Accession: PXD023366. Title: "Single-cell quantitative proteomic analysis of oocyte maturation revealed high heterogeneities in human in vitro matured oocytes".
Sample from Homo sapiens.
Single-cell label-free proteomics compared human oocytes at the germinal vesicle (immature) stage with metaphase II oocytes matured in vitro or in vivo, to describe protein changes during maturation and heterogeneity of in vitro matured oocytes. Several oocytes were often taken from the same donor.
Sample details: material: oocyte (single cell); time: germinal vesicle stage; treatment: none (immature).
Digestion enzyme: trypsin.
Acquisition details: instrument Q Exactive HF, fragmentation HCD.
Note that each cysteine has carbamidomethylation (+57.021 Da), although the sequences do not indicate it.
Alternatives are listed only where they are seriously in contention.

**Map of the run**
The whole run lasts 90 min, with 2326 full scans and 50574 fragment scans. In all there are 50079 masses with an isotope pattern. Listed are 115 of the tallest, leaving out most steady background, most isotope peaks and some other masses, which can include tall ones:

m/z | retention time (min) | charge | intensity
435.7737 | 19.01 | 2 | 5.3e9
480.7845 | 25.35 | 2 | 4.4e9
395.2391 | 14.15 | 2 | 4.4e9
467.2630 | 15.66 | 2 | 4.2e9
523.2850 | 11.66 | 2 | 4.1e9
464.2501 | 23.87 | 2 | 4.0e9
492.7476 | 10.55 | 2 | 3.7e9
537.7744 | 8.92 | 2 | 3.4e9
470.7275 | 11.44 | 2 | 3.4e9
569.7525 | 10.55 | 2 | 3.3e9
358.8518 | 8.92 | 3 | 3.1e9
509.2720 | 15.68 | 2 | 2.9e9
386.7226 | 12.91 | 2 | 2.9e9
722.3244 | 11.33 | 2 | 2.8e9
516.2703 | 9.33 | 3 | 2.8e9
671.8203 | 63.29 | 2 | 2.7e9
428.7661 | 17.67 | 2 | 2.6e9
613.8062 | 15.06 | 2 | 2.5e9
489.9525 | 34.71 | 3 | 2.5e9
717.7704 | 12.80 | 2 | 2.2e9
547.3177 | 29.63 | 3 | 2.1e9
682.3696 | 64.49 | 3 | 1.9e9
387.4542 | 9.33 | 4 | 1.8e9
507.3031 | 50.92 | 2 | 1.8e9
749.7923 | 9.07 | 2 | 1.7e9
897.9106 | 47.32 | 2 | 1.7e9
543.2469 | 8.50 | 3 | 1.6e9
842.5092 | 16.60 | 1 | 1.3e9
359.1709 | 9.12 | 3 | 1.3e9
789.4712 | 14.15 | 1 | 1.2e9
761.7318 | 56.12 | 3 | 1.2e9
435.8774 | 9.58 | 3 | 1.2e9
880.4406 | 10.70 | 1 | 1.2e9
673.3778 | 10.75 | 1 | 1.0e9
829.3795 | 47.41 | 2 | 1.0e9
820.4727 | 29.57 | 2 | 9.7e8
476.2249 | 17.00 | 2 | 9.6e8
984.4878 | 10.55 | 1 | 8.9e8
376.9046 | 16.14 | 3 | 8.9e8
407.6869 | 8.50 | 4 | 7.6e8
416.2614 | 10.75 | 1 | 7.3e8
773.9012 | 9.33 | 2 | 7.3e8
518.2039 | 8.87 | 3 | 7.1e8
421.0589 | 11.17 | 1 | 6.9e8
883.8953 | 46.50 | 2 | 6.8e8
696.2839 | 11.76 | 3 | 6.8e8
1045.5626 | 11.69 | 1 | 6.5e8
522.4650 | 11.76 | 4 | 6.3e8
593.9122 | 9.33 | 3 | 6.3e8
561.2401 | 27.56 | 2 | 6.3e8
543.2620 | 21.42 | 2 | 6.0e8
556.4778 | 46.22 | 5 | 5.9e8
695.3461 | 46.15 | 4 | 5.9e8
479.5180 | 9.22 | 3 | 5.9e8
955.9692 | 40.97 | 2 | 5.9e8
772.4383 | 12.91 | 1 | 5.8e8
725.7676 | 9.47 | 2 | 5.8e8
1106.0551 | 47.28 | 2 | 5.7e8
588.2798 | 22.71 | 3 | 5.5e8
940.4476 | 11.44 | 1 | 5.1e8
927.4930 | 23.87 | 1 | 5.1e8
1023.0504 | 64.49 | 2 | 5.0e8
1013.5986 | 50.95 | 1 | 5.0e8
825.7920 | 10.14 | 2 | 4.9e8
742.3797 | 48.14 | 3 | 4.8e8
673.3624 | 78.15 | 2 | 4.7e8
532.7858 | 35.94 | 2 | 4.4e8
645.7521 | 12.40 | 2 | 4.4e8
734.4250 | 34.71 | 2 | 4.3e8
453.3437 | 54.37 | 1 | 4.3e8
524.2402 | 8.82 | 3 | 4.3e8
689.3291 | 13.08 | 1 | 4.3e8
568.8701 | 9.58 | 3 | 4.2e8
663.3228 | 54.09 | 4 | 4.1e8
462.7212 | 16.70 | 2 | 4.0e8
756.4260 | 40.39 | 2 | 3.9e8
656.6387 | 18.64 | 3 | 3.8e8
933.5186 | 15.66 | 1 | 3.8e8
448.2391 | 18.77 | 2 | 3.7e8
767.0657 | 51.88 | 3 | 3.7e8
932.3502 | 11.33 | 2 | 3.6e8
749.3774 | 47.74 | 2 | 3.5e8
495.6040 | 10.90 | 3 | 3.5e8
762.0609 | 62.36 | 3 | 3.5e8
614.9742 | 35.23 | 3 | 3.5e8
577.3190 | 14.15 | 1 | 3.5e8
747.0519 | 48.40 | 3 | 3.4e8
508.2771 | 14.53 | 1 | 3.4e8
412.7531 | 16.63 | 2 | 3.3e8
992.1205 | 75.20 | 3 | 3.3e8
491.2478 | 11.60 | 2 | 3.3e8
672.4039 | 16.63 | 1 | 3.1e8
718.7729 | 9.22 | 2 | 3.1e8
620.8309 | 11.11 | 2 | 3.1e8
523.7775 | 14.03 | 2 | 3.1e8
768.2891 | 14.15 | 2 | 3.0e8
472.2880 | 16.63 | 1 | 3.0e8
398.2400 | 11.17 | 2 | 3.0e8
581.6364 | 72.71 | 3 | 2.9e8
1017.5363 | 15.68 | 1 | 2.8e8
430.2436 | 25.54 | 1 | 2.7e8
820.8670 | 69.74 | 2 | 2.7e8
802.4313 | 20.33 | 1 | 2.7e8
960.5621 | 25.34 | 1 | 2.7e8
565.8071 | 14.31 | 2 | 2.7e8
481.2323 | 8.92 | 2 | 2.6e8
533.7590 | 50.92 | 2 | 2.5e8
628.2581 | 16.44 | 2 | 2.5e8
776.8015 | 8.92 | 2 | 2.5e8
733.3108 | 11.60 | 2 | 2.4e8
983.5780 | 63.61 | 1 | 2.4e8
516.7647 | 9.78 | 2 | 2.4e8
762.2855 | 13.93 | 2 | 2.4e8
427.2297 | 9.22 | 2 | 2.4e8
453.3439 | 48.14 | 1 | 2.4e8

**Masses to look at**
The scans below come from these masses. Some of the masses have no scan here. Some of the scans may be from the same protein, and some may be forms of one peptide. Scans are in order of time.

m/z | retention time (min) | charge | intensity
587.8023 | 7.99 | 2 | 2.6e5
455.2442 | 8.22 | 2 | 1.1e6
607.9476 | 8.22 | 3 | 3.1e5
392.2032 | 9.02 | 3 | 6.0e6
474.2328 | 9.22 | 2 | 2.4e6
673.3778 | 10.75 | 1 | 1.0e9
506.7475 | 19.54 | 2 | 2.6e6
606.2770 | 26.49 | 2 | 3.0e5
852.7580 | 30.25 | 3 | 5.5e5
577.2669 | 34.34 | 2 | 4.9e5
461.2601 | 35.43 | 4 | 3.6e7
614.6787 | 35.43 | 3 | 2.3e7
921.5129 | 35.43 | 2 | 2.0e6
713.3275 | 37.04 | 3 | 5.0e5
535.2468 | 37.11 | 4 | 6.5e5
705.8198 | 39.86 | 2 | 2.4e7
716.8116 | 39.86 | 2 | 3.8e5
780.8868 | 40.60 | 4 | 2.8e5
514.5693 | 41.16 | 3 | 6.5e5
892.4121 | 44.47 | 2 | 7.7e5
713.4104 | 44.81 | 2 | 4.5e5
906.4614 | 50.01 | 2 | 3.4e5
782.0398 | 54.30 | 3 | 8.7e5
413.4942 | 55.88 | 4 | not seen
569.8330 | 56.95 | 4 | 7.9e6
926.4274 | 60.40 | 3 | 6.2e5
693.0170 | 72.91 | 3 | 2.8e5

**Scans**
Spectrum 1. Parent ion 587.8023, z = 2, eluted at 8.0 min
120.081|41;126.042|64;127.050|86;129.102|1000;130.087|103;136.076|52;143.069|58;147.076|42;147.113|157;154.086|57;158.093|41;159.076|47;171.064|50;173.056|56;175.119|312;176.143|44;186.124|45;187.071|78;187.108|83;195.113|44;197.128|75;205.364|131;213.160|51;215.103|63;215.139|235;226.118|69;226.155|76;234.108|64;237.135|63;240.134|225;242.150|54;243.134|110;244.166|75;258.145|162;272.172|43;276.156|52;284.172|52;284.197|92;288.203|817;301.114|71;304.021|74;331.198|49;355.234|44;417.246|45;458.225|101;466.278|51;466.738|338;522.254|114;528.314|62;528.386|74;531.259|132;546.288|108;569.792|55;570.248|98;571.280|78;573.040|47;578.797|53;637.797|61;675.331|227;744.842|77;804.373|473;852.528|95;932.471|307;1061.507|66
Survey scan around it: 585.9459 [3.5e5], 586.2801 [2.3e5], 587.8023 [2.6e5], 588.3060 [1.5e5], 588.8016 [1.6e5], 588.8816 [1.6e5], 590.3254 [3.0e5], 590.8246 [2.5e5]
Marked peaks: y(1) +R = 175.119 | y(2) +I = 288.203 | y(3) +E = 417.246 | y(4) +E = 546.288 | y(5) +E = 675.331 | y(6) +E = 804.373 | y(7) +K = 932.471 | y(7)^2 = 466.738 | y(8) +E = 1061.507 | y(8)^2 = 531.259 | b(2) +LE = 243.134 | y(1)-NH3 = 158.093 | y(7)-NH3^2 = 458.225 | y(8)-H2O^2 = 522.254 | a(2) = 215.139 | precursor-H2O^2 = 578.797 | internal EK-H2O = 240.134 | internal EK = 258.145
Putative peptide: LEKEEEEIR
Probability: 99%
From: Nucleoplasmin-2 (NPM2, Q86SE8)

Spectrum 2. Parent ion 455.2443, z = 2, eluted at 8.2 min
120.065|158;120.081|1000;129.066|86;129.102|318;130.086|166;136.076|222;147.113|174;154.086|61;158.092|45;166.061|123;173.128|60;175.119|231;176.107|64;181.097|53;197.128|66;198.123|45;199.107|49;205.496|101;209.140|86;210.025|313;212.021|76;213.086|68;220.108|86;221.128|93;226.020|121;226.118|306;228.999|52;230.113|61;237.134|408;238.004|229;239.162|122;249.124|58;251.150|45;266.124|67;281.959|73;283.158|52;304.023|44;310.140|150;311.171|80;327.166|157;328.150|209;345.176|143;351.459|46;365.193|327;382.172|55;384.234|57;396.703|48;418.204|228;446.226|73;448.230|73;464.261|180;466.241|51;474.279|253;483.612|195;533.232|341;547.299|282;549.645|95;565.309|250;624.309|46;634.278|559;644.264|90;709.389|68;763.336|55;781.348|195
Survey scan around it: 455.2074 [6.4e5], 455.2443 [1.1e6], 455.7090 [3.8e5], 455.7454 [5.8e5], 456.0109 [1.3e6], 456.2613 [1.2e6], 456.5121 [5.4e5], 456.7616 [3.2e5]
Marked peaks: y(1) +T = 120.065 | y(3) +PQ = 345.176 | y(4) +T = 446.226 | b(2) +VH = 237.134 | b(3) +Q = 365.193 | b(4) +V = 464.261 | b(5) +T = 565.309 | b(5)^2 = 283.158 | y(2)-H2O = 230.113 | y(3)-H2O = 327.166 | y(3)-NH3 = 328.150 | y(7)-H2O^2 = 396.703 | b(5)-H2O = 547.299 | a(2) = 209.140 | internal HQVT = 466.241
Putative peptide: VHQVTPQT
Probability: 98%
From: PITH domain-containing protein 1 (PITHD1, Q9GZP4)

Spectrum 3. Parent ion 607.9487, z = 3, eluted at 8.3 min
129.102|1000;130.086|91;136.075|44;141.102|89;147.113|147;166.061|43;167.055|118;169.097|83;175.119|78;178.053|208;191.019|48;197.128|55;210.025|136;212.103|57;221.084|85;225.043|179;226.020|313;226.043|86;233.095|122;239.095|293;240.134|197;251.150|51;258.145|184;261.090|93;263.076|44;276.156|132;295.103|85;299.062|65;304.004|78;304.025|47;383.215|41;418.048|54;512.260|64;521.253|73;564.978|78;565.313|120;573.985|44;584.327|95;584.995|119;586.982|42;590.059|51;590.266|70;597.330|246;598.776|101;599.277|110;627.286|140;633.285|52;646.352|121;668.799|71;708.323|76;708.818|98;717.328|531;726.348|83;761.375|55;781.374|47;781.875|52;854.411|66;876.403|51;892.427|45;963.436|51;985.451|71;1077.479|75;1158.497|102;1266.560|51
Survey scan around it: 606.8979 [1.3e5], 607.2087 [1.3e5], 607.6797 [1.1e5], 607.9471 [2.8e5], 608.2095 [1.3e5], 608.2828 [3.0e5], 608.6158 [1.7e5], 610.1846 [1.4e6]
Marked peaks: y(1) +K = 147.113 | y(2) +E = 276.156 | y(5) +VRD = 646.352 | y(6) +D = 761.375 | y(7) +D = 876.403 | y(8) +S = 963.436 | y(9) +N = 1077.479 | y(11)^2 +ST = 633.285 | y(12)^2 +A = 668.799 | y(13)^2 +P = 717.328 | y(14)^2 +K = 781.374 | y(14)^3 = 521.253 | b(2) +ME = 261.090 | y(1)-H2O = 129.102 | y(1)-NH3 = 130.086 | y(2)-H2O = 258.145 | y(13)-H2O^2 = 708.323 | y(13)-NH3^2 = 708.818 | b(6)-NH3 = 627.286 | a(2) = 233.095 | y(14)^2 iso1 = 781.875
Putative peptide: MEKPASTNSDDVRDEK
Probability: 99%
From: Glucose-6-phosphate 1-dehydrogenase (G6PD, P11413)

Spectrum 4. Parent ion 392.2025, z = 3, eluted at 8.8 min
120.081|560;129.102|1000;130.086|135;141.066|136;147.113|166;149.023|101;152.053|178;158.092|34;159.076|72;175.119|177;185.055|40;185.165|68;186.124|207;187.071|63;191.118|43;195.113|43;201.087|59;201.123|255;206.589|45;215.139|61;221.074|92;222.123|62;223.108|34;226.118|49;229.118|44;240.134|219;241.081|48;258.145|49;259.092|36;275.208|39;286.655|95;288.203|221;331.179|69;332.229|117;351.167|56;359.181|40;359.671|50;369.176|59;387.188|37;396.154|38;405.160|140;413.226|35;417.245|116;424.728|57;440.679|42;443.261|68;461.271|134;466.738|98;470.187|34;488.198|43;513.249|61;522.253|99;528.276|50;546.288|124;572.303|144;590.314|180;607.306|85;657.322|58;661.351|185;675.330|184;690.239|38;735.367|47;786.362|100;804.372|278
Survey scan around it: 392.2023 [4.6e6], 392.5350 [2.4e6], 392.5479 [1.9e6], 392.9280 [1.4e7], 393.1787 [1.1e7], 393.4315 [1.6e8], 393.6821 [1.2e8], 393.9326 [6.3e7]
Same neutral mass as scan 1, in a different charge state. Shared peaks include that scan's y(1), y(2), y(3), y(4), y(5), y(6) and y(7)^2.
Marked peaks: y(1) +R = 175.119 | y(2) +I = 288.203 | y(3) +E = 417.245 | y(4) +E = 546.288 | y(5) +E = 675.330 | y(6) +E = 804.372 | y(7)^2 +K = 466.738 | y(1)-NH3 = 158.092 | y(4)-H2O = 528.276 | y(5)-H2O = 657.322 | y(6)-H2O = 786.362 | y(8)-H2O^2 = 522.253 | a(2) = 215.139 | internal EKE-H2O = 369.176 | internal EKE = 387.188
Putative peptide: LEKEEEEIR
Probability: 99%
From: Nucleoplasmin-2 (NPM2, Q86SE8)

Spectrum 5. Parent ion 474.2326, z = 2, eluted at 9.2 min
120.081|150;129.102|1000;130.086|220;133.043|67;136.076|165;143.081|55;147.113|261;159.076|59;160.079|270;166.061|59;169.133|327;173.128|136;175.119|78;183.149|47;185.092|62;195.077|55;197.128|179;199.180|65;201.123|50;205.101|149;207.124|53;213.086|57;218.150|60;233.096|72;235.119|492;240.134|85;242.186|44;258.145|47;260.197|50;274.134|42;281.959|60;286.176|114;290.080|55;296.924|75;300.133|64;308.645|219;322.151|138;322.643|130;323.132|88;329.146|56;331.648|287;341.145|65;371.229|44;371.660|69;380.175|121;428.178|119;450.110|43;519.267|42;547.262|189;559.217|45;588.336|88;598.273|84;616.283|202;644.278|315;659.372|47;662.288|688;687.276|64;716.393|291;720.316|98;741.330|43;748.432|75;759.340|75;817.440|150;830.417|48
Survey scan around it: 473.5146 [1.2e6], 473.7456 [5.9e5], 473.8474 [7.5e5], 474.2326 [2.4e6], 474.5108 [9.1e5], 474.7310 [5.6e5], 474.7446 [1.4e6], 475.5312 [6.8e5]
Marked peaks: y(3) +PVA = 286.176 | b(2) +PH = 235.119 | b(3) +S = 322.151 | b(5) +PQ = 547.262 | b(5)^2 = 274.134 | b(6) +D = 662.288 | b(6)^2 = 331.648 | b(7) +P = 759.340 | b(7)^2 = 380.175 | b(6)-H2O = 644.278 | b(6)-H2O^2 = 322.643 | b(6)-NH3^2 = 323.132 | b(7)-H2O = 741.330 | b(7)-NH3^2 = 371.660 | a(2) = 207.124 | a(5) = 519.267 | internal PQD = 341.145 | internal SPQD = 428.178
Putative peptide: PHSPQDPVA
Probability: 95%
From: Oocyte-expressed protein homolog (OOEP, A6NGQ2)

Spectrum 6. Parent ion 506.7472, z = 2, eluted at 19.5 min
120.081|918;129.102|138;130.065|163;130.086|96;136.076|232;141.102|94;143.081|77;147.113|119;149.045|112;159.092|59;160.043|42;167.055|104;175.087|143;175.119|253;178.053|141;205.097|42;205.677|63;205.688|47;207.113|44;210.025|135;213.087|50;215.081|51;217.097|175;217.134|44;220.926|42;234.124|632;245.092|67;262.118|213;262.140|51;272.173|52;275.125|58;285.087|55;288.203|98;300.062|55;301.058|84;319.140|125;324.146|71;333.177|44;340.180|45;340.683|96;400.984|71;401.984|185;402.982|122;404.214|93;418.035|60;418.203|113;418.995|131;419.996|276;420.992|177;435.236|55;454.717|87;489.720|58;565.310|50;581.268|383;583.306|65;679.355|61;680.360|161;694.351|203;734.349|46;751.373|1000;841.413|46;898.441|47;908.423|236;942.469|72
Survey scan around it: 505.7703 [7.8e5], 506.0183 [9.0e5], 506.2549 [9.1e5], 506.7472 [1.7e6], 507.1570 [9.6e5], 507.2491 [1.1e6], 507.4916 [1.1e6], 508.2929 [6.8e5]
Marked peaks: y(1) +R = 175.119 | y(3) +NE = 418.203 | y(4) +Y = 581.268 | y(5) +L = 694.351 | y(6) +G = 751.373 | y(7) +F = 898.441 | b(2) +NF = 262.118 | b(3) +G = 319.140 | y(6)-NH3 = 734.349 | b(2)-NH3 = 245.092 | a(2) = 234.124 | internal FG = 205.097 | immonium F = 120.081 | immonium Y = 136.076
Putative peptide: NFGLYNER
Probability: 99%
From: Aspartate aminotransferase, cytoplasmic (GOT1, P17174)

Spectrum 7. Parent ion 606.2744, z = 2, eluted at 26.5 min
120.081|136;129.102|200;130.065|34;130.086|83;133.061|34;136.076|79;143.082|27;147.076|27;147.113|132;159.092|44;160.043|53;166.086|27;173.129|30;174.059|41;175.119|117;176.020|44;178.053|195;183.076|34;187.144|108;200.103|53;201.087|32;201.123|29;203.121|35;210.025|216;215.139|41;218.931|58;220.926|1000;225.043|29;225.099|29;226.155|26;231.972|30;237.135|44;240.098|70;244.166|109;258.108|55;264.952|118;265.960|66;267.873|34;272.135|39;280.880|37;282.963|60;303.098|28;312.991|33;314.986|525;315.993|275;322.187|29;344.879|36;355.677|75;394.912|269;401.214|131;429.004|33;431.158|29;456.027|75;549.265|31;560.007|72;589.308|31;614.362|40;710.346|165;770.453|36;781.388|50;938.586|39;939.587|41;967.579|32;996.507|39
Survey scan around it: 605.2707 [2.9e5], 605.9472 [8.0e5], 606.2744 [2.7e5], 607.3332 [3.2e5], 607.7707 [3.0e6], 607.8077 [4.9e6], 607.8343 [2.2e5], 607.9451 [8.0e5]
Marked peaks: y(1) +R = 175.119 | y(3) +PE = 401.214 | y(6) +PPD = 710.346 | y(6)^2 = 355.677 | y(7) +A = 781.388 | b(1) +[+42.0106]-M = 174.059 | b(2) +E = 303.098 | b(3) +Q = 431.158
Putative peptide: [+42.0106]-MEQAPPDPER
Probability: 90%
From: Sorting nexin-4 (SNX4, O95219)

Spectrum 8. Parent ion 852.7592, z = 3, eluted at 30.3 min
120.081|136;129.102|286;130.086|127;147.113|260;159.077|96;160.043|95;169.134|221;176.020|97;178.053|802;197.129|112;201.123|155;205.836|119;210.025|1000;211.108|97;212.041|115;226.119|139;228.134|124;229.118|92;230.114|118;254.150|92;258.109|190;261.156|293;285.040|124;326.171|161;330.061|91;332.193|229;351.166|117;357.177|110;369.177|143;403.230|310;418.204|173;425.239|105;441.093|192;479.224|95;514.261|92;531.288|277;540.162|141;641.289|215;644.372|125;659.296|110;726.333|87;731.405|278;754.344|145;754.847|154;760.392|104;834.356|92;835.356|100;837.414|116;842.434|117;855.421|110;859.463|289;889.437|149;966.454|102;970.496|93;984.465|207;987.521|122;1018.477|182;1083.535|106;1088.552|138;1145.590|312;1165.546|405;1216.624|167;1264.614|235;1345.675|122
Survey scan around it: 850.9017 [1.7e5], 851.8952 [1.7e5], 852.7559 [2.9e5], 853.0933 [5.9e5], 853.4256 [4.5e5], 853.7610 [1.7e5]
Marked peaks: y(1) +K = 147.113 | y(2) +N = 261.156 | y(3) +A = 332.193 | y(4) +A = 403.230 | y(5) +Q = 531.288 | y(6) +L = 644.372 | y(7) +S = 731.405 | y(8) +Q = 859.463 | y(9) +Q = 987.521 | y(11) +GT = 1145.590 | y(12) +A = 1216.624 | y(13) +E = 1345.675 | b(2) +EV = 229.118 | b(7) = 659.296 | b(9) +PV = 855.421 | b(10) +E = 984.465 | b(11) +V = 1083.535 | y(1)-H2O = 129.102 | y(1)-NH3 = 130.086 | y(5)-NH3 = 514.261 | y(8)-NH3 = 842.434 | y(9)-NH3 = 970.496 | b(2)-H2O = 211.108 | b(4)-H2O = 369.177 | b(7)-H2O = 641.289 | b(9)-H2O = 837.414 | b(10)-H2O = 966.454 | a(2) = 201.123 | internal GT = 159.077 | internal PV-CO = 169.134 | internal PV = 197.129 | internal VQ = 228.134 | internal TQ = 230.114 | internal QE = 258.109 | internal PVE = 326.171 | internal EVQ = 357.177 | internal PVEV = 425.239
Putative peptide: EVGTQGSPVEVQEAGTQQSLQAANK
Probability: 99%
From: KH domain-containing protein 3 (KHDC3L, Q587J8)

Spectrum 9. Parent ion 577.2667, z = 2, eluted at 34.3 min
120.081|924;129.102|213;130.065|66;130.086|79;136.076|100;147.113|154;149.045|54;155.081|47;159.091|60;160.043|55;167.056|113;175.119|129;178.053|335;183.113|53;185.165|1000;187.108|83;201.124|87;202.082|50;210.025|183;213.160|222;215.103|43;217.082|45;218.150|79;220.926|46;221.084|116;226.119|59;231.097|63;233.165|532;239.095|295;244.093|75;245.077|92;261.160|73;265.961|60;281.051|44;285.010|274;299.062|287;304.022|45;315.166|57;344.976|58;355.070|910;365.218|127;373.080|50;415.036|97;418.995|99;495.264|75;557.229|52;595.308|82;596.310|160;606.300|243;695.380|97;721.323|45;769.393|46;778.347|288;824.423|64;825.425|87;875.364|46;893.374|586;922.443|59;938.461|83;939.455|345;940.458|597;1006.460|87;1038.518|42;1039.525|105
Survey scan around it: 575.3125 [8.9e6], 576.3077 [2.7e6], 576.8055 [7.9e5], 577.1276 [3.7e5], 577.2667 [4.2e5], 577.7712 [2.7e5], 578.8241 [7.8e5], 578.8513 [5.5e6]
Marked peaks: y(1) +R = 175.119 | y(5) = 606.300 | y(6) +D = 721.323 | y(7) +G = 778.347 | y(8) +D = 893.374 | y(9) +L = 1006.460 | b(2) +FL = 261.160 | y(8)-H2O = 875.364 | a(2) = 233.165 | immonium F = 120.081 | immonium W = 159.091
Putative peptide: FLDGDGWTSR
Probability: 99%
From: Calreticulin (CALR, P27797)

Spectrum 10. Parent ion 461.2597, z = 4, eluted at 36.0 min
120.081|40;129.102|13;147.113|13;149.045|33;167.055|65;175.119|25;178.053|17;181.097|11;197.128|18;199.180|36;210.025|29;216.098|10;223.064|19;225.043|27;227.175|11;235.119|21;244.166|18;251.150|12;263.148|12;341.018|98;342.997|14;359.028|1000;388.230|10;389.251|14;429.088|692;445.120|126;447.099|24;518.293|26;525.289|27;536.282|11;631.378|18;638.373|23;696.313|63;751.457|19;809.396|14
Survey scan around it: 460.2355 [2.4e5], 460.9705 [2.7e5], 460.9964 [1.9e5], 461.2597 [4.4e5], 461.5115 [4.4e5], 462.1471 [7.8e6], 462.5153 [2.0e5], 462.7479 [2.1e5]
Marked peaks: y(1) +R = 175.119 | y(3) +VN = 388.230 | y(4) +H = 525.289 | y(4)^2 = 263.148 | y(5) +I = 638.373 | y(6) +L = 751.457
Putative peptide: IPHVQGMSQILIHVNR
Probability: 90%
From: KH domain-containing protein 3 (KHDC3L, Q587J8)

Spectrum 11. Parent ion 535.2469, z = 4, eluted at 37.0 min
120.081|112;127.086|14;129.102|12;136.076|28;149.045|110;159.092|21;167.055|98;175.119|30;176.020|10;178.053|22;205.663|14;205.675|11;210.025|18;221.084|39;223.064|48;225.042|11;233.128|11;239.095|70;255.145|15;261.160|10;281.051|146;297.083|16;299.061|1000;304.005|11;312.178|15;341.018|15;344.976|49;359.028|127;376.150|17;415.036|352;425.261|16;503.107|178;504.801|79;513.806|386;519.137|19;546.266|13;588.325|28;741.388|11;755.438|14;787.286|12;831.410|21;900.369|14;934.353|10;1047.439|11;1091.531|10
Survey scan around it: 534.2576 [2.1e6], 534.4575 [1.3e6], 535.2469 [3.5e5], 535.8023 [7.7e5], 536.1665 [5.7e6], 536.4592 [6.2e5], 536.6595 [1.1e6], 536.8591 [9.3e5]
Marked peaks: y(1) +R = 175.119 | y(2) +H = 312.178 | y(3) +L = 425.261 | y(4) +Y = 588.325 | y(6) +DQ = 831.410 | y(8) +PY = 1091.531 | y(8)^2 = 546.266 | b(8) = 934.353 | b(9) +L = 1047.439 | immonium F = 120.081 | immonium Y = 136.076
Putative peptide: FGCETHAMLPYDQYLHR
Probability: 90%
From: Glucose-6-phosphate isomerase (GPI, P06744)

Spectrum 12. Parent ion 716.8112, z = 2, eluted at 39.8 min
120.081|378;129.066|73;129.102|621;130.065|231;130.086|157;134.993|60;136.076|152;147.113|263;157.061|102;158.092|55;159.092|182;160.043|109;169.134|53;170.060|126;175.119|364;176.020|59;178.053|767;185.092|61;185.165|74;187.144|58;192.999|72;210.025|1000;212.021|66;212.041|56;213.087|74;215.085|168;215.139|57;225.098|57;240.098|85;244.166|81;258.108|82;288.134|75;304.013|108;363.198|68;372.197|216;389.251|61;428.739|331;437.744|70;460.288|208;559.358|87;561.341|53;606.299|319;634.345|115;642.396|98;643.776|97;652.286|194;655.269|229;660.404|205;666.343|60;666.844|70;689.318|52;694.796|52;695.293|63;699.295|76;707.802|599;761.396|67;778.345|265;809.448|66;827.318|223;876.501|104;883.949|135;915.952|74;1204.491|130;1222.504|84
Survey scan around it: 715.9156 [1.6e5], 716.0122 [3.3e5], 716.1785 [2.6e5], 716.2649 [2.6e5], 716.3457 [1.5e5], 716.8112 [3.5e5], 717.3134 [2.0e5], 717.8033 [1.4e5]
Against scan 9, the neutral mass is about 279.09 Da heavier. Recurring here: that scan's y(1), y(5) and y(7).
Marked peaks: y(1) +R = 175.119 | y(3) +TS = 363.198 | y(5) +GW = 606.299 | y(7) +GD = 778.345 | y(11)^2 = 652.286 | b(2) +EQ = 258.108 | b(5) +FLD[+21.9819] = 655.269 | b(7) +GD = 827.318 | y(1)-NH3 = 158.092 | y(11)-NH3^2 = 643.776 | b(2)-H2O = 240.098 | precursor-H2O^2 = 707.802 | immonium F = 120.081 | immonium W = 159.092
Putative peptide: EQFLDGDGWTSR, carrying a sodium ion in place of a proton (+21.982 Da) at an undetermined site
Probability: 90%
From: Calreticulin (CALR, P27797)

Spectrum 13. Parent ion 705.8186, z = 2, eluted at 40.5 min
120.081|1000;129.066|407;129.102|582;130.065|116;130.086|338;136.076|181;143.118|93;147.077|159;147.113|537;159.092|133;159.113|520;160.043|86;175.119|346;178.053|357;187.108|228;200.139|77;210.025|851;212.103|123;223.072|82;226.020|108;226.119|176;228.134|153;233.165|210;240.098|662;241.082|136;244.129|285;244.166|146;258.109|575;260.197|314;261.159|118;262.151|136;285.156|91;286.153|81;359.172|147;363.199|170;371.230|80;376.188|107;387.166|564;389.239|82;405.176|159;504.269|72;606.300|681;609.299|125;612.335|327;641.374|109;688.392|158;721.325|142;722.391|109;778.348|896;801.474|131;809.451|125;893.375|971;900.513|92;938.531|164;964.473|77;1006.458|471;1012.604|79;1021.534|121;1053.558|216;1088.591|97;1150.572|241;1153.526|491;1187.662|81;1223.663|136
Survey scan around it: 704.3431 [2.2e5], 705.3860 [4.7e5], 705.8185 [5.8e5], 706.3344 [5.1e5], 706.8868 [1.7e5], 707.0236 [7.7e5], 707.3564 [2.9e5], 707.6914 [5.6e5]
Compared with scan 12, the neutral mass is about 21.99 Da lighter. Recurring here: scan 12's b(2), y(1), y(3), y(5) and y(7).
Marked peaks: y(1) +R = 175.119 | y(2) +S = 262.151 | y(3) +T = 363.199 | y(5) +GW = 606.300 | y(6) +D = 721.325 | y(7) +G = 778.348 | y(8) +D = 893.375 | y(9) +L = 1006.458 | y(10) +F = 1153.526 | b(2) +EQ = 258.109 | b(3) +F = 405.176 | b(2)-H2O = 240.098 | b(2)-NH3 = 241.082 | b(3)-H2O = 387.166 | internal FL-CO = 233.165 | internal FL = 261.159 | internal FLD = 376.188 | immonium F = 120.081 | immonium W = 159.092
Putative peptide: EQFLDGDGWTSR
Probability: 99%
From: Calreticulin (CALR, P27797)

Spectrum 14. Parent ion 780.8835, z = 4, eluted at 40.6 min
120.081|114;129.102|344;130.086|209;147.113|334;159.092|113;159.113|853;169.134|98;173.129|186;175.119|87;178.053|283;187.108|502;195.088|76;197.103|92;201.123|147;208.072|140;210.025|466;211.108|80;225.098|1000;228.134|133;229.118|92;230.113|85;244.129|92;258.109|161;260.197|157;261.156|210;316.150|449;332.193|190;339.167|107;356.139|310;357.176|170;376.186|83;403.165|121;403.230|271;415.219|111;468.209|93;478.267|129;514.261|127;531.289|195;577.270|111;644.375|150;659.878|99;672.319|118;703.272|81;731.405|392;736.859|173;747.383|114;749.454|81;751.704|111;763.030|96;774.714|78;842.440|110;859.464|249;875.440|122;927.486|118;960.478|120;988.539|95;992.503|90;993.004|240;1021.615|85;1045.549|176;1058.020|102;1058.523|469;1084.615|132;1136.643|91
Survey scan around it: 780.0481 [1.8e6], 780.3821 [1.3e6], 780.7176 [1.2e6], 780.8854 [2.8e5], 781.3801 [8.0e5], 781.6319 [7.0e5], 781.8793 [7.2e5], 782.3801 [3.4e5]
Marked peaks: y(1) +K = 147.113 | y(2) +N = 261.156 | y(3) +A = 332.193 | y(4) +A = 403.230 | y(5) +Q = 531.289 | y(6) +L = 644.375 | y(7) +S = 731.405 | y(8) +Q = 859.464 | y(18)^2 = 960.478 | b(2) +SV = 187.108 | b(3) +E = 316.150 | b(4) +V = 415.219 | b(6) +QE = 672.319 | y(1)-H2O = 129.102 | y(1)-NH3 = 130.086 | y(2)-NH3 = 244.129 | y(5)-NH3 = 514.261 | y(8)-NH3 = 842.440 | a(2) = 159.113 | internal AGT = 230.113 | internal EAG = 258.109 | internal EVQ-H2O = 339.167 | internal EVQ = 357.176
Putative peptide: SVEVQEVGTQGSPVEVQEAGTQQSLQAANK with a sodium ion in place of a proton (+21.982 Da) (unlocalised)
Probability: 40%
Other possibilities: something unlisted [60%]
From: KH domain-containing protein 3 (KHDC3L, Q587J8), if the peptide is right

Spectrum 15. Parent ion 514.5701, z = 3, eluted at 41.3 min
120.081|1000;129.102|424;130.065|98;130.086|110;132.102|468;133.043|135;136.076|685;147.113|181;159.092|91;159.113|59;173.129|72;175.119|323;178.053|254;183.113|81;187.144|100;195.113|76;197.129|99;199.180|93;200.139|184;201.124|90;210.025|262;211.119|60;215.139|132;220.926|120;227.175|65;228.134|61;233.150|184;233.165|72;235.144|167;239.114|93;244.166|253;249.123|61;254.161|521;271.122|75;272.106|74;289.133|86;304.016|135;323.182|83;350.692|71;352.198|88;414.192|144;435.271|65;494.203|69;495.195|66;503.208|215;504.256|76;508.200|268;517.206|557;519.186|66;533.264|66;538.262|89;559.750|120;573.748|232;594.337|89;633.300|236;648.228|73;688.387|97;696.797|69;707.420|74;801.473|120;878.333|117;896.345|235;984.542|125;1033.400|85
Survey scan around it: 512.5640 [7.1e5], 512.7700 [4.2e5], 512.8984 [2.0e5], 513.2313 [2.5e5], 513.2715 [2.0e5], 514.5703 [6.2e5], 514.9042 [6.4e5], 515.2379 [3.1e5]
Marked peaks: y(1) +L = 132.102 | y(2) +T = 233.150 | b(2) +CK = 289.133 | b(4) +DD = 519.186 | b(5) +E = 648.228 | b(7) +FT = 896.345 | b(8) +H = 1033.400 | b(8)^2 = 517.206 | b(9)^2 +L = 573.748 | y(2)-H2O = 215.139 | b(2)-H2O = 271.122 | b(2)-NH3 = 272.106 | b(7)-H2O = 878.333 | b(8)-H2O^2 = 508.200 | b(11)-H2O^2 = 696.797 | a(1) = 133.043 | internal TH-CO = 211.119 | internal TH = 239.114 | internal FT = 249.123 | internal THL = 352.198 | immonium F = 120.081 | immonium Y = 136.076
Putative peptide: CKDDEFTHLYTL
Probability: 98%
From: Calreticulin (CALR, P27797)

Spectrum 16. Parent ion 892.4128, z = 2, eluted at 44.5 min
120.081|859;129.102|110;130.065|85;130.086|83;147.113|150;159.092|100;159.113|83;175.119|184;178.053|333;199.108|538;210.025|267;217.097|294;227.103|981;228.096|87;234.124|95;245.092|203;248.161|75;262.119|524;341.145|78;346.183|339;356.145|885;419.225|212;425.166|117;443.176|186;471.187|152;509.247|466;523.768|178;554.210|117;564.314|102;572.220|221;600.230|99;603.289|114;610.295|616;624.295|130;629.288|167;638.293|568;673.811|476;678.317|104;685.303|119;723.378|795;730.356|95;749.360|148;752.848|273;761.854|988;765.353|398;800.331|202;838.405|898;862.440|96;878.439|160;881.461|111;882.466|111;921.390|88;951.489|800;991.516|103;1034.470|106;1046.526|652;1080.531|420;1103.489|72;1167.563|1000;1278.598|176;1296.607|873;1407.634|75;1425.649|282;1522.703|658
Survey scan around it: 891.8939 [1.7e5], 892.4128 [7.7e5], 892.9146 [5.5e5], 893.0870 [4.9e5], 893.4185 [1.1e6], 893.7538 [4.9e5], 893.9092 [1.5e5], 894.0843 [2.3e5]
Marked peaks: y(1) +R = 175.119 | y(3) +GN = 346.183 | y(4) +Y = 509.247 | y(5) +T = 610.295 | y(6) +L = 723.378 | y(7) +D = 838.405 | y(8) +L = 951.489 | y(9) +E = 1080.531 | y(10) +S = 1167.563 | y(11) +E = 1296.607 | y(12) +E = 1425.649 | y(13) +P = 1522.703 | y(13)^2 = 761.854 | b(2) +FN = 262.119 | y(11)-H2O = 1278.598 | y(12)-H2O = 1407.634 | y(13)-H2O^2 = 752.848 | b(2)-NH3 = 245.092 | b(4)-NH3 = 471.187 | b(5)-NH3 = 600.230 | a(2) = 234.124 | internal PE-CO = 199.108 | internal PE = 227.103 | internal NPE = 341.145 | internal PEE = 356.145 | internal PEES = 443.176 | internal PEESE = 572.220 | internal PEESEL = 685.303 | immonium F = 120.081
Putative peptide: FNPEESELDLTYGNR
Probability: 99%
From: Glucose-6-phosphate 1-dehydrogenase (G6PD, P11413)

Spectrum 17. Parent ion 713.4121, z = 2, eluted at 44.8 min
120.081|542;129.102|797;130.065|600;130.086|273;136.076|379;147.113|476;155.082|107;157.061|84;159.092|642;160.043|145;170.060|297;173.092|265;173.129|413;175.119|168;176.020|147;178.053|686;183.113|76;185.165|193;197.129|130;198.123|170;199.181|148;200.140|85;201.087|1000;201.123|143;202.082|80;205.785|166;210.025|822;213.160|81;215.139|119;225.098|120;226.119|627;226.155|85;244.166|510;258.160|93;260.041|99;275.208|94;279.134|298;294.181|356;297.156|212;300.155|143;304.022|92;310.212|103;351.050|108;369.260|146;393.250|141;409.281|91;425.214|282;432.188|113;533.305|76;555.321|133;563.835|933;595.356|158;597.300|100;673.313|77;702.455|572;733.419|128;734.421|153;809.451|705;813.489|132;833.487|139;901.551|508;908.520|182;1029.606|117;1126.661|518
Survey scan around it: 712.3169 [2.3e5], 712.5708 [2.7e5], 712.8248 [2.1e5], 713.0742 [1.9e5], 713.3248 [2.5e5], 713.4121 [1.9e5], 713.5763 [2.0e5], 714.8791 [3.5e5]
Marked peaks: y(1) +K = 147.113 | y(2) +F = 294.181 | y(3) +V = 393.250 | y(6) +PVL = 702.455 | y(8) +AQ = 901.551 | y(9) +Q = 1029.606 | y(10) +P = 1126.661 | y(10)^2 = 563.835 | b(2) +AE = 201.087 | b(3) +V = 300.155 | y(1)-H2O = 129.102 | y(1)-NH3 = 130.086 | y(7)-NH3 = 813.489 | y(10)-NH3^2 = 555.321 | a(2) = 173.092 | internal PQA = 297.156 | internal PVL = 310.212 | internal PVLV = 409.281 | internal PQAQ = 425.214 | immonium F = 120.081
Putative peptide: AEVPQAQPVLVFK
Probability: 99%
From: Aspartate aminotransferase, cytoplasmic (GOT1, P17174)

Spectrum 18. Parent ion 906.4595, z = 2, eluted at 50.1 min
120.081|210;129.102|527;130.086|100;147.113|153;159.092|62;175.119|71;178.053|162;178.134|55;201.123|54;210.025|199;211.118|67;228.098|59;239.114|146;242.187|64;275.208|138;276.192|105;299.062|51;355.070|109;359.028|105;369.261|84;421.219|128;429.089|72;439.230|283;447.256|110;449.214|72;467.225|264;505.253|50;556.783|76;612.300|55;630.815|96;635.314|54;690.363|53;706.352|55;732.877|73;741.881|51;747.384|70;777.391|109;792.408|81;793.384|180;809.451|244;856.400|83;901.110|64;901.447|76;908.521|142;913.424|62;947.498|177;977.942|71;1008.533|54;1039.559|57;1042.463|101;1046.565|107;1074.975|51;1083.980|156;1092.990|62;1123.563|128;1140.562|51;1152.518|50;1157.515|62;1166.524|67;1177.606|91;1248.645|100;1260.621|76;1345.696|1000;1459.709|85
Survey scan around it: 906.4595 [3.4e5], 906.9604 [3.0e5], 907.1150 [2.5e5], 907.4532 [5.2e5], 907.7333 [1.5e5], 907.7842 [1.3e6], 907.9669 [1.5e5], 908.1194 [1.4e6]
Marked peaks: y(1) +R = 175.119 | y(5) = 505.253 | y(7) +LE = 747.384 | y(9) +TV = 947.498 | y(10) +V = 1046.565 | y(11) +M = 1177.606 | y(12) +A = 1248.645 | y(13) +P = 1345.696 | y(14)^2 +H = 741.881 | y(15)^2 +T = 792.408 | b(4) = 467.225 | b(6) +PA = 635.314 | y(14)-H2O^2 = 732.877 | b(4)-H2O = 449.214 | a(2) = 201.123 | a(4) = 439.230
Putative peptide: LDTHPAMVTVLEMGAAR
Probability: 99%
From: Heat shock protein 75 kDa, mitochondrial (TRAP1, Q12931)

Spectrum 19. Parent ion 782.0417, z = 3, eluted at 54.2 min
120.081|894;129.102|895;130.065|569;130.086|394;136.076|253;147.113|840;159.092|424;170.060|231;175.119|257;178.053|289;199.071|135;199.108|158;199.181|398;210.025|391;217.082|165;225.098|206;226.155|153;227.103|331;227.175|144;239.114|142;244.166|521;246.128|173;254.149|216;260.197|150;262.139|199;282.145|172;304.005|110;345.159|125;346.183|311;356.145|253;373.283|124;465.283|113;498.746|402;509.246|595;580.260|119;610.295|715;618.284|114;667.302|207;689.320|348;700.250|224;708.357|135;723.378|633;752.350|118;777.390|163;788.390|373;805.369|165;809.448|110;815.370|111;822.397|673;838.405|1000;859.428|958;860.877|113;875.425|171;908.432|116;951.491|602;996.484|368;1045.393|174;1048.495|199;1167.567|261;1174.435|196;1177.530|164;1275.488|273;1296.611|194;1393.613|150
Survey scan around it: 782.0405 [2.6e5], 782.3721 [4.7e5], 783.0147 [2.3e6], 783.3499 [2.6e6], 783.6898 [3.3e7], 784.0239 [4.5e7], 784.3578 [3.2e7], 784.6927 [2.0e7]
Against scan 16, the neutral mass is about 560.29 Da heavier. Recurring here: scan 16's y(3), y(4), y(5), y(6), y(7), y(8), y(10) and y(11). Shifted by that mass: scan 16's b(2) to 822.397 (b(7) here).
Marked peaks: y(1) +R = 175.119 | y(3) +GN = 346.183 | y(4) +Y = 509.246 | y(5) +T = 610.295 | y(6) +L = 723.378 | y(7) +D = 838.405 | y(8) +L = 951.491 | y(10) +SE = 1167.567 | y(11) +E = 1296.611 | b(2) +KP = 226.155 | b(6) = 708.357 | b(7) +N = 822.397 | b(9) +PE = 1048.495 | b(10) +E = 1177.530 | b(12) +SE = 1393.613 | b(7)-NH3 = 805.369 | b(10)-H2O^2 = 580.260 | internal PEE = 356.145 | immonium F = 120.081 | immonium Y = 136.076
Putative peptide: KPGMFFNPEESELDLTYGNR
Probability: 90%
From: Glucose-6-phosphate 1-dehydrogenase (G6PD, P11413)

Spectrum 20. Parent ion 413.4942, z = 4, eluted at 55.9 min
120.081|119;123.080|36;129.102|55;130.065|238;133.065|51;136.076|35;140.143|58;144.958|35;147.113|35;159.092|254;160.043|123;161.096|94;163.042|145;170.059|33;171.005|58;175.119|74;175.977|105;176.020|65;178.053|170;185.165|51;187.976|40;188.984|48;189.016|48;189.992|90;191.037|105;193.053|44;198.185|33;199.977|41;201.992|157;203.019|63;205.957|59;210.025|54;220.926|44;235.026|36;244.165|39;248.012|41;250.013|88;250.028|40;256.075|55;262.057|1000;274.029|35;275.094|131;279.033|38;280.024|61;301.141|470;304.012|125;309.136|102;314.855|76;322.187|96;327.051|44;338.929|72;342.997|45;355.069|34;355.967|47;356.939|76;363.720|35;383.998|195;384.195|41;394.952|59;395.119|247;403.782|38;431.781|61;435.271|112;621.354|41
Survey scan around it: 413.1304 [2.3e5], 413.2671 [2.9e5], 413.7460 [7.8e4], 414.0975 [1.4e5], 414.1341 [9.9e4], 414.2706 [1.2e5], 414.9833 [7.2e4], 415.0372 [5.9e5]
Marked peaks: y(1) +R = 175.119 | y(2) +F = 322.187 | y(3) +L = 435.271 | y(4) +W = 621.354 | b(2)^2 +KK = 129.102 | immonium F = 120.081 | immonium Y = 136.076 | immonium W = 159.092
Putative peptide: KKIYPTIWWLFR
Probability: 90%
From: Glucose-6-phosphate 1-dehydrogenase (G6PD, P11413)

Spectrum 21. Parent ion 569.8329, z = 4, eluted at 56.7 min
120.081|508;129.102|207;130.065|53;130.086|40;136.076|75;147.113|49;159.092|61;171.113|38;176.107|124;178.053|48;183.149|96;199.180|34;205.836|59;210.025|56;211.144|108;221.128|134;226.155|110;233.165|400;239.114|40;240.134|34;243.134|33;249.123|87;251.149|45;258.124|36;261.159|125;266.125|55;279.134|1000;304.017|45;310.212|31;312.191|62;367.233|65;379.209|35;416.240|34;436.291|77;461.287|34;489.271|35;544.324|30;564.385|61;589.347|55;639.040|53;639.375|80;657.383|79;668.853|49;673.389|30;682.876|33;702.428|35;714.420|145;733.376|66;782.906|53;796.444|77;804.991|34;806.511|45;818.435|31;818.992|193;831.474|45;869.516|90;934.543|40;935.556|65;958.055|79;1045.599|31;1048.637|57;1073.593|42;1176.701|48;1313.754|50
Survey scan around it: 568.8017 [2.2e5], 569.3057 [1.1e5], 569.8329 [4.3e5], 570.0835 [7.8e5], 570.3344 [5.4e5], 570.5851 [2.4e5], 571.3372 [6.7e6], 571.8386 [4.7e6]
Marked peaks: y(2) +PY = 279.134 | y(4) +PI = 489.271 | y(6) +PK = 714.420 | y(13)^2 = 796.444 | y(16)^2 +PLL = 958.055 | y(16)^3 = 639.040 | b(2) +IF = 261.159 | y(18)-NH3^2 = 1073.593 | b(16)-NH3^2 = 934.543 | a(2) = 233.165 | internal PL-CO = 183.149 | internal PL = 211.144 | internal FT-CO = 221.128 | internal KP = 226.155 | internal IE = 243.134 | internal FT = 249.123 | internal LH = 251.149 | internal HQ = 266.125 | internal TPL = 312.191 | internal LHQ = 379.209 | internal PKPI = 436.291 | internal PLLH = 461.287 | internal PLLHQ = 589.347 | internal PLLHQI = 702.428 | immonium F = 120.081 | immonium Y = 136.076 | y(16)^3 iso1 = 639.375
Putative peptide: IFTPLLHQIELEKPKPIPY
Probability: 80%
Other possibilities: something unlisted [20%]
From: Glucose-6-phosphate 1-dehydrogenase (G6PD, P11413), if the peptide is right

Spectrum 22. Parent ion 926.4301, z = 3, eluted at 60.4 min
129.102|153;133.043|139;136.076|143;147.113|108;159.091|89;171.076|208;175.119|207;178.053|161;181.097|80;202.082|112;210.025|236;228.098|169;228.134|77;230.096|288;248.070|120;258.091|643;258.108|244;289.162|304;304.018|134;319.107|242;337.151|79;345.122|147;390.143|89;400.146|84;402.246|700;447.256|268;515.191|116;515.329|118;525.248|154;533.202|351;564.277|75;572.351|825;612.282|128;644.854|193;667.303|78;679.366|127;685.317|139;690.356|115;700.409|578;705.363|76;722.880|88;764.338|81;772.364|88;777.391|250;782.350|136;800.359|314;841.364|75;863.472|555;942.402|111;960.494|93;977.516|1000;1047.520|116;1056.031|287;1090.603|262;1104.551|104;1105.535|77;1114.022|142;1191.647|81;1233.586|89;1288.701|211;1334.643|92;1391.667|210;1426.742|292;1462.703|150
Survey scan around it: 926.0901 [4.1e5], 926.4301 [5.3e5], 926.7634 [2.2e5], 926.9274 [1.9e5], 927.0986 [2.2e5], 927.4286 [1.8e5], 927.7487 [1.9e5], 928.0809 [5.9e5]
Marked peaks: no assignments
Putative peptide: none found

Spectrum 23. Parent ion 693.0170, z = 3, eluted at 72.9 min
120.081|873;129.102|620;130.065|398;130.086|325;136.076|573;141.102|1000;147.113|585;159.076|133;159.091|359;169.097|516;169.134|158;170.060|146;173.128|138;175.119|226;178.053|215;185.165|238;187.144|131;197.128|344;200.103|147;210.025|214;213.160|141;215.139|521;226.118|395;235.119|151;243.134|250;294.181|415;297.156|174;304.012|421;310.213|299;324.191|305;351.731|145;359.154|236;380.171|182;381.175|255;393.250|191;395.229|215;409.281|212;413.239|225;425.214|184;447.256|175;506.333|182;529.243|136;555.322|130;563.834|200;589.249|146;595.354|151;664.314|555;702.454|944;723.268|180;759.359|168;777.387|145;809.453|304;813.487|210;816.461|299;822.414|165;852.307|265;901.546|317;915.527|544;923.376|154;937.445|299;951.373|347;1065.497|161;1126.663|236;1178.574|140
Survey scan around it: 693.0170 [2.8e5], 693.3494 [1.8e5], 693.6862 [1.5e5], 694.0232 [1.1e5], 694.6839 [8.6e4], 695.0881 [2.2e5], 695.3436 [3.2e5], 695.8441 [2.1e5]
Against scan 17, the neutral mass is about 651.22 Da heavier. Recurring here: scan 17's y(1), y(2), y(3), y(6), y(8), y(10) and y(10)^2. Shifted by that mass: scan 17's b(2) to 852.307 (b(8) here), b(3) to 951.373 (b(9) here).
Marked peaks: y(1) +K = 147.113 | y(2) +F = 294.181 | y(3) +V = 393.250 | y(3)^2 = 197.128 | y(4) +L = 506.333 | y(6) +PV = 702.454 | y(6)^2 = 351.731 | y(8) +AQ = 901.546 | y(10) +PQ = 1126.663 | y(10)^2 = 563.834 | b(2) +AP = 169.097 | b(8) = 852.307 | b(9) +V = 951.373 | y(1)-H2O = 129.102 | y(1)-NH3 = 130.086 | y(7)-NH3 = 813.487 | y(10)-NH3^2 = 555.322 | a(2) = 141.102 | internal PQA = 297.156 | internal PVL = 310.213 | internal PVLV = 409.281 | internal PQAQ = 425.214 | immonium F = 120.081
Putative peptide: APPSVFAEVPQAQPVLVFK plus an iron(III) ion in place of three protons (+52.911 Da), site not determined
Probability: 90%
From: Aspartate aminotransferase, cytoplasmic (GOT1, P17174)

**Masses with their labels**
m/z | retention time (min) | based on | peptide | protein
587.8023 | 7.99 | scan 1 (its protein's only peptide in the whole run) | LEKEEEEIR | NPM2 (rests on one peptide)
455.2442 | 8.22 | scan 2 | VHQVTPQT | PITHD1
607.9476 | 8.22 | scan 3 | MEKPASTNSDDVRDEK | G6PD
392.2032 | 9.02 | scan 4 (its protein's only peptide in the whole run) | LEKEEEEIR | NPM2 (rests on one peptide)
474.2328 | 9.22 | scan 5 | PHSPQDPVA | OOEP
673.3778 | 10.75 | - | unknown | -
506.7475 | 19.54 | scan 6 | NFGLYNER | GOT1
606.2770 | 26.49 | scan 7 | [+42.0106]-MEQAPPDPER | SNX4
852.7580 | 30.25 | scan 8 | EVGTQGSPVEVQEAGTQQSLQAANK | KHDC3L
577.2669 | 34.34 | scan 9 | FLDGDGWTSR | CALR
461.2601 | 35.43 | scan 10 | IPHVQGMSQILIHVNR | KHDC3L
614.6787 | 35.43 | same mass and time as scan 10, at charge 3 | IPHVQGMSQILIHVNR | KHDC3L
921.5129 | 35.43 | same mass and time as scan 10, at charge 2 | IPHVQGMSQILIHVNR | KHDC3L
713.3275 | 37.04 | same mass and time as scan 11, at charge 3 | FGCETHAMLPYDQYLHR | GPI
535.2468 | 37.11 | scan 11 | FGCETHAMLPYDQYLHR | GPI
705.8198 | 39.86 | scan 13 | EQFLDGDGWTSR | CALR
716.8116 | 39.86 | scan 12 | EQFLDGDGWTSR + a sodium ion in place of a proton (+21.982 Da) (site open) | CALR
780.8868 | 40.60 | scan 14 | SVEVQEVGTQGSPVEVQEAGTQQSLQAANK, carrying a sodium ion in place of a proton (+21.982 Da) at an undetermined site (only a guess) | KHDC3L, if the peptide is right
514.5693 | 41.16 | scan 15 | CKDDEFTHLYTL | CALR
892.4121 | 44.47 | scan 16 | FNPEESELDLTYGNR | G6PD
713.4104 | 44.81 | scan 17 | AEVPQAQPVLVFK | GOT1
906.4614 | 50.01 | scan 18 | LDTHPAMVTVLEMGAAR | TRAP1
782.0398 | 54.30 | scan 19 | KPGMFFNPEESELDLTYGNR | G6PD
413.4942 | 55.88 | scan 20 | KKIYPTIWWLFR | G6PD
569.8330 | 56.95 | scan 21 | IFTPLLHQIELEKPKPIPY (uncertain) | G6PD, if the peptide is right
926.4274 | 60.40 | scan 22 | unknown | -
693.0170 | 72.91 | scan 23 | APPSVFAEVPQAQPVLVFK + an iron(III) ion in place of three protons (+52.911 Da) (site open) | GOT1

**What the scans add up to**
- Scans 3, 16, 19 and 20: 4 peptides of Glucose-6-phosphate 1-dehydrogenase (G6PD, P11413). These scans cover residues 46-57, 273-288 and 408-427 of its 515 residues. Scan 21 may belong here too.
- Scans 6, 17 and 23: 3 peptides of Aspartate aminotransferase, cytoplasmic (GOT1, P17174). These scans cover residues 2-20 and 260-267 of its 413 residues.
- Scans 8 and 10: 2 peptides of KH domain-containing protein 3 (KHDC3L, Q587J8). These scans cover residues 63-78 and 164-188 of its 217 residues. Scan 14 may belong here too.
- Scans 9, 12, 13 and 15: 3 peptides of Calreticulin (CALR, P27797). These scans cover residues 25-36 and 163-174 of its 417 residues.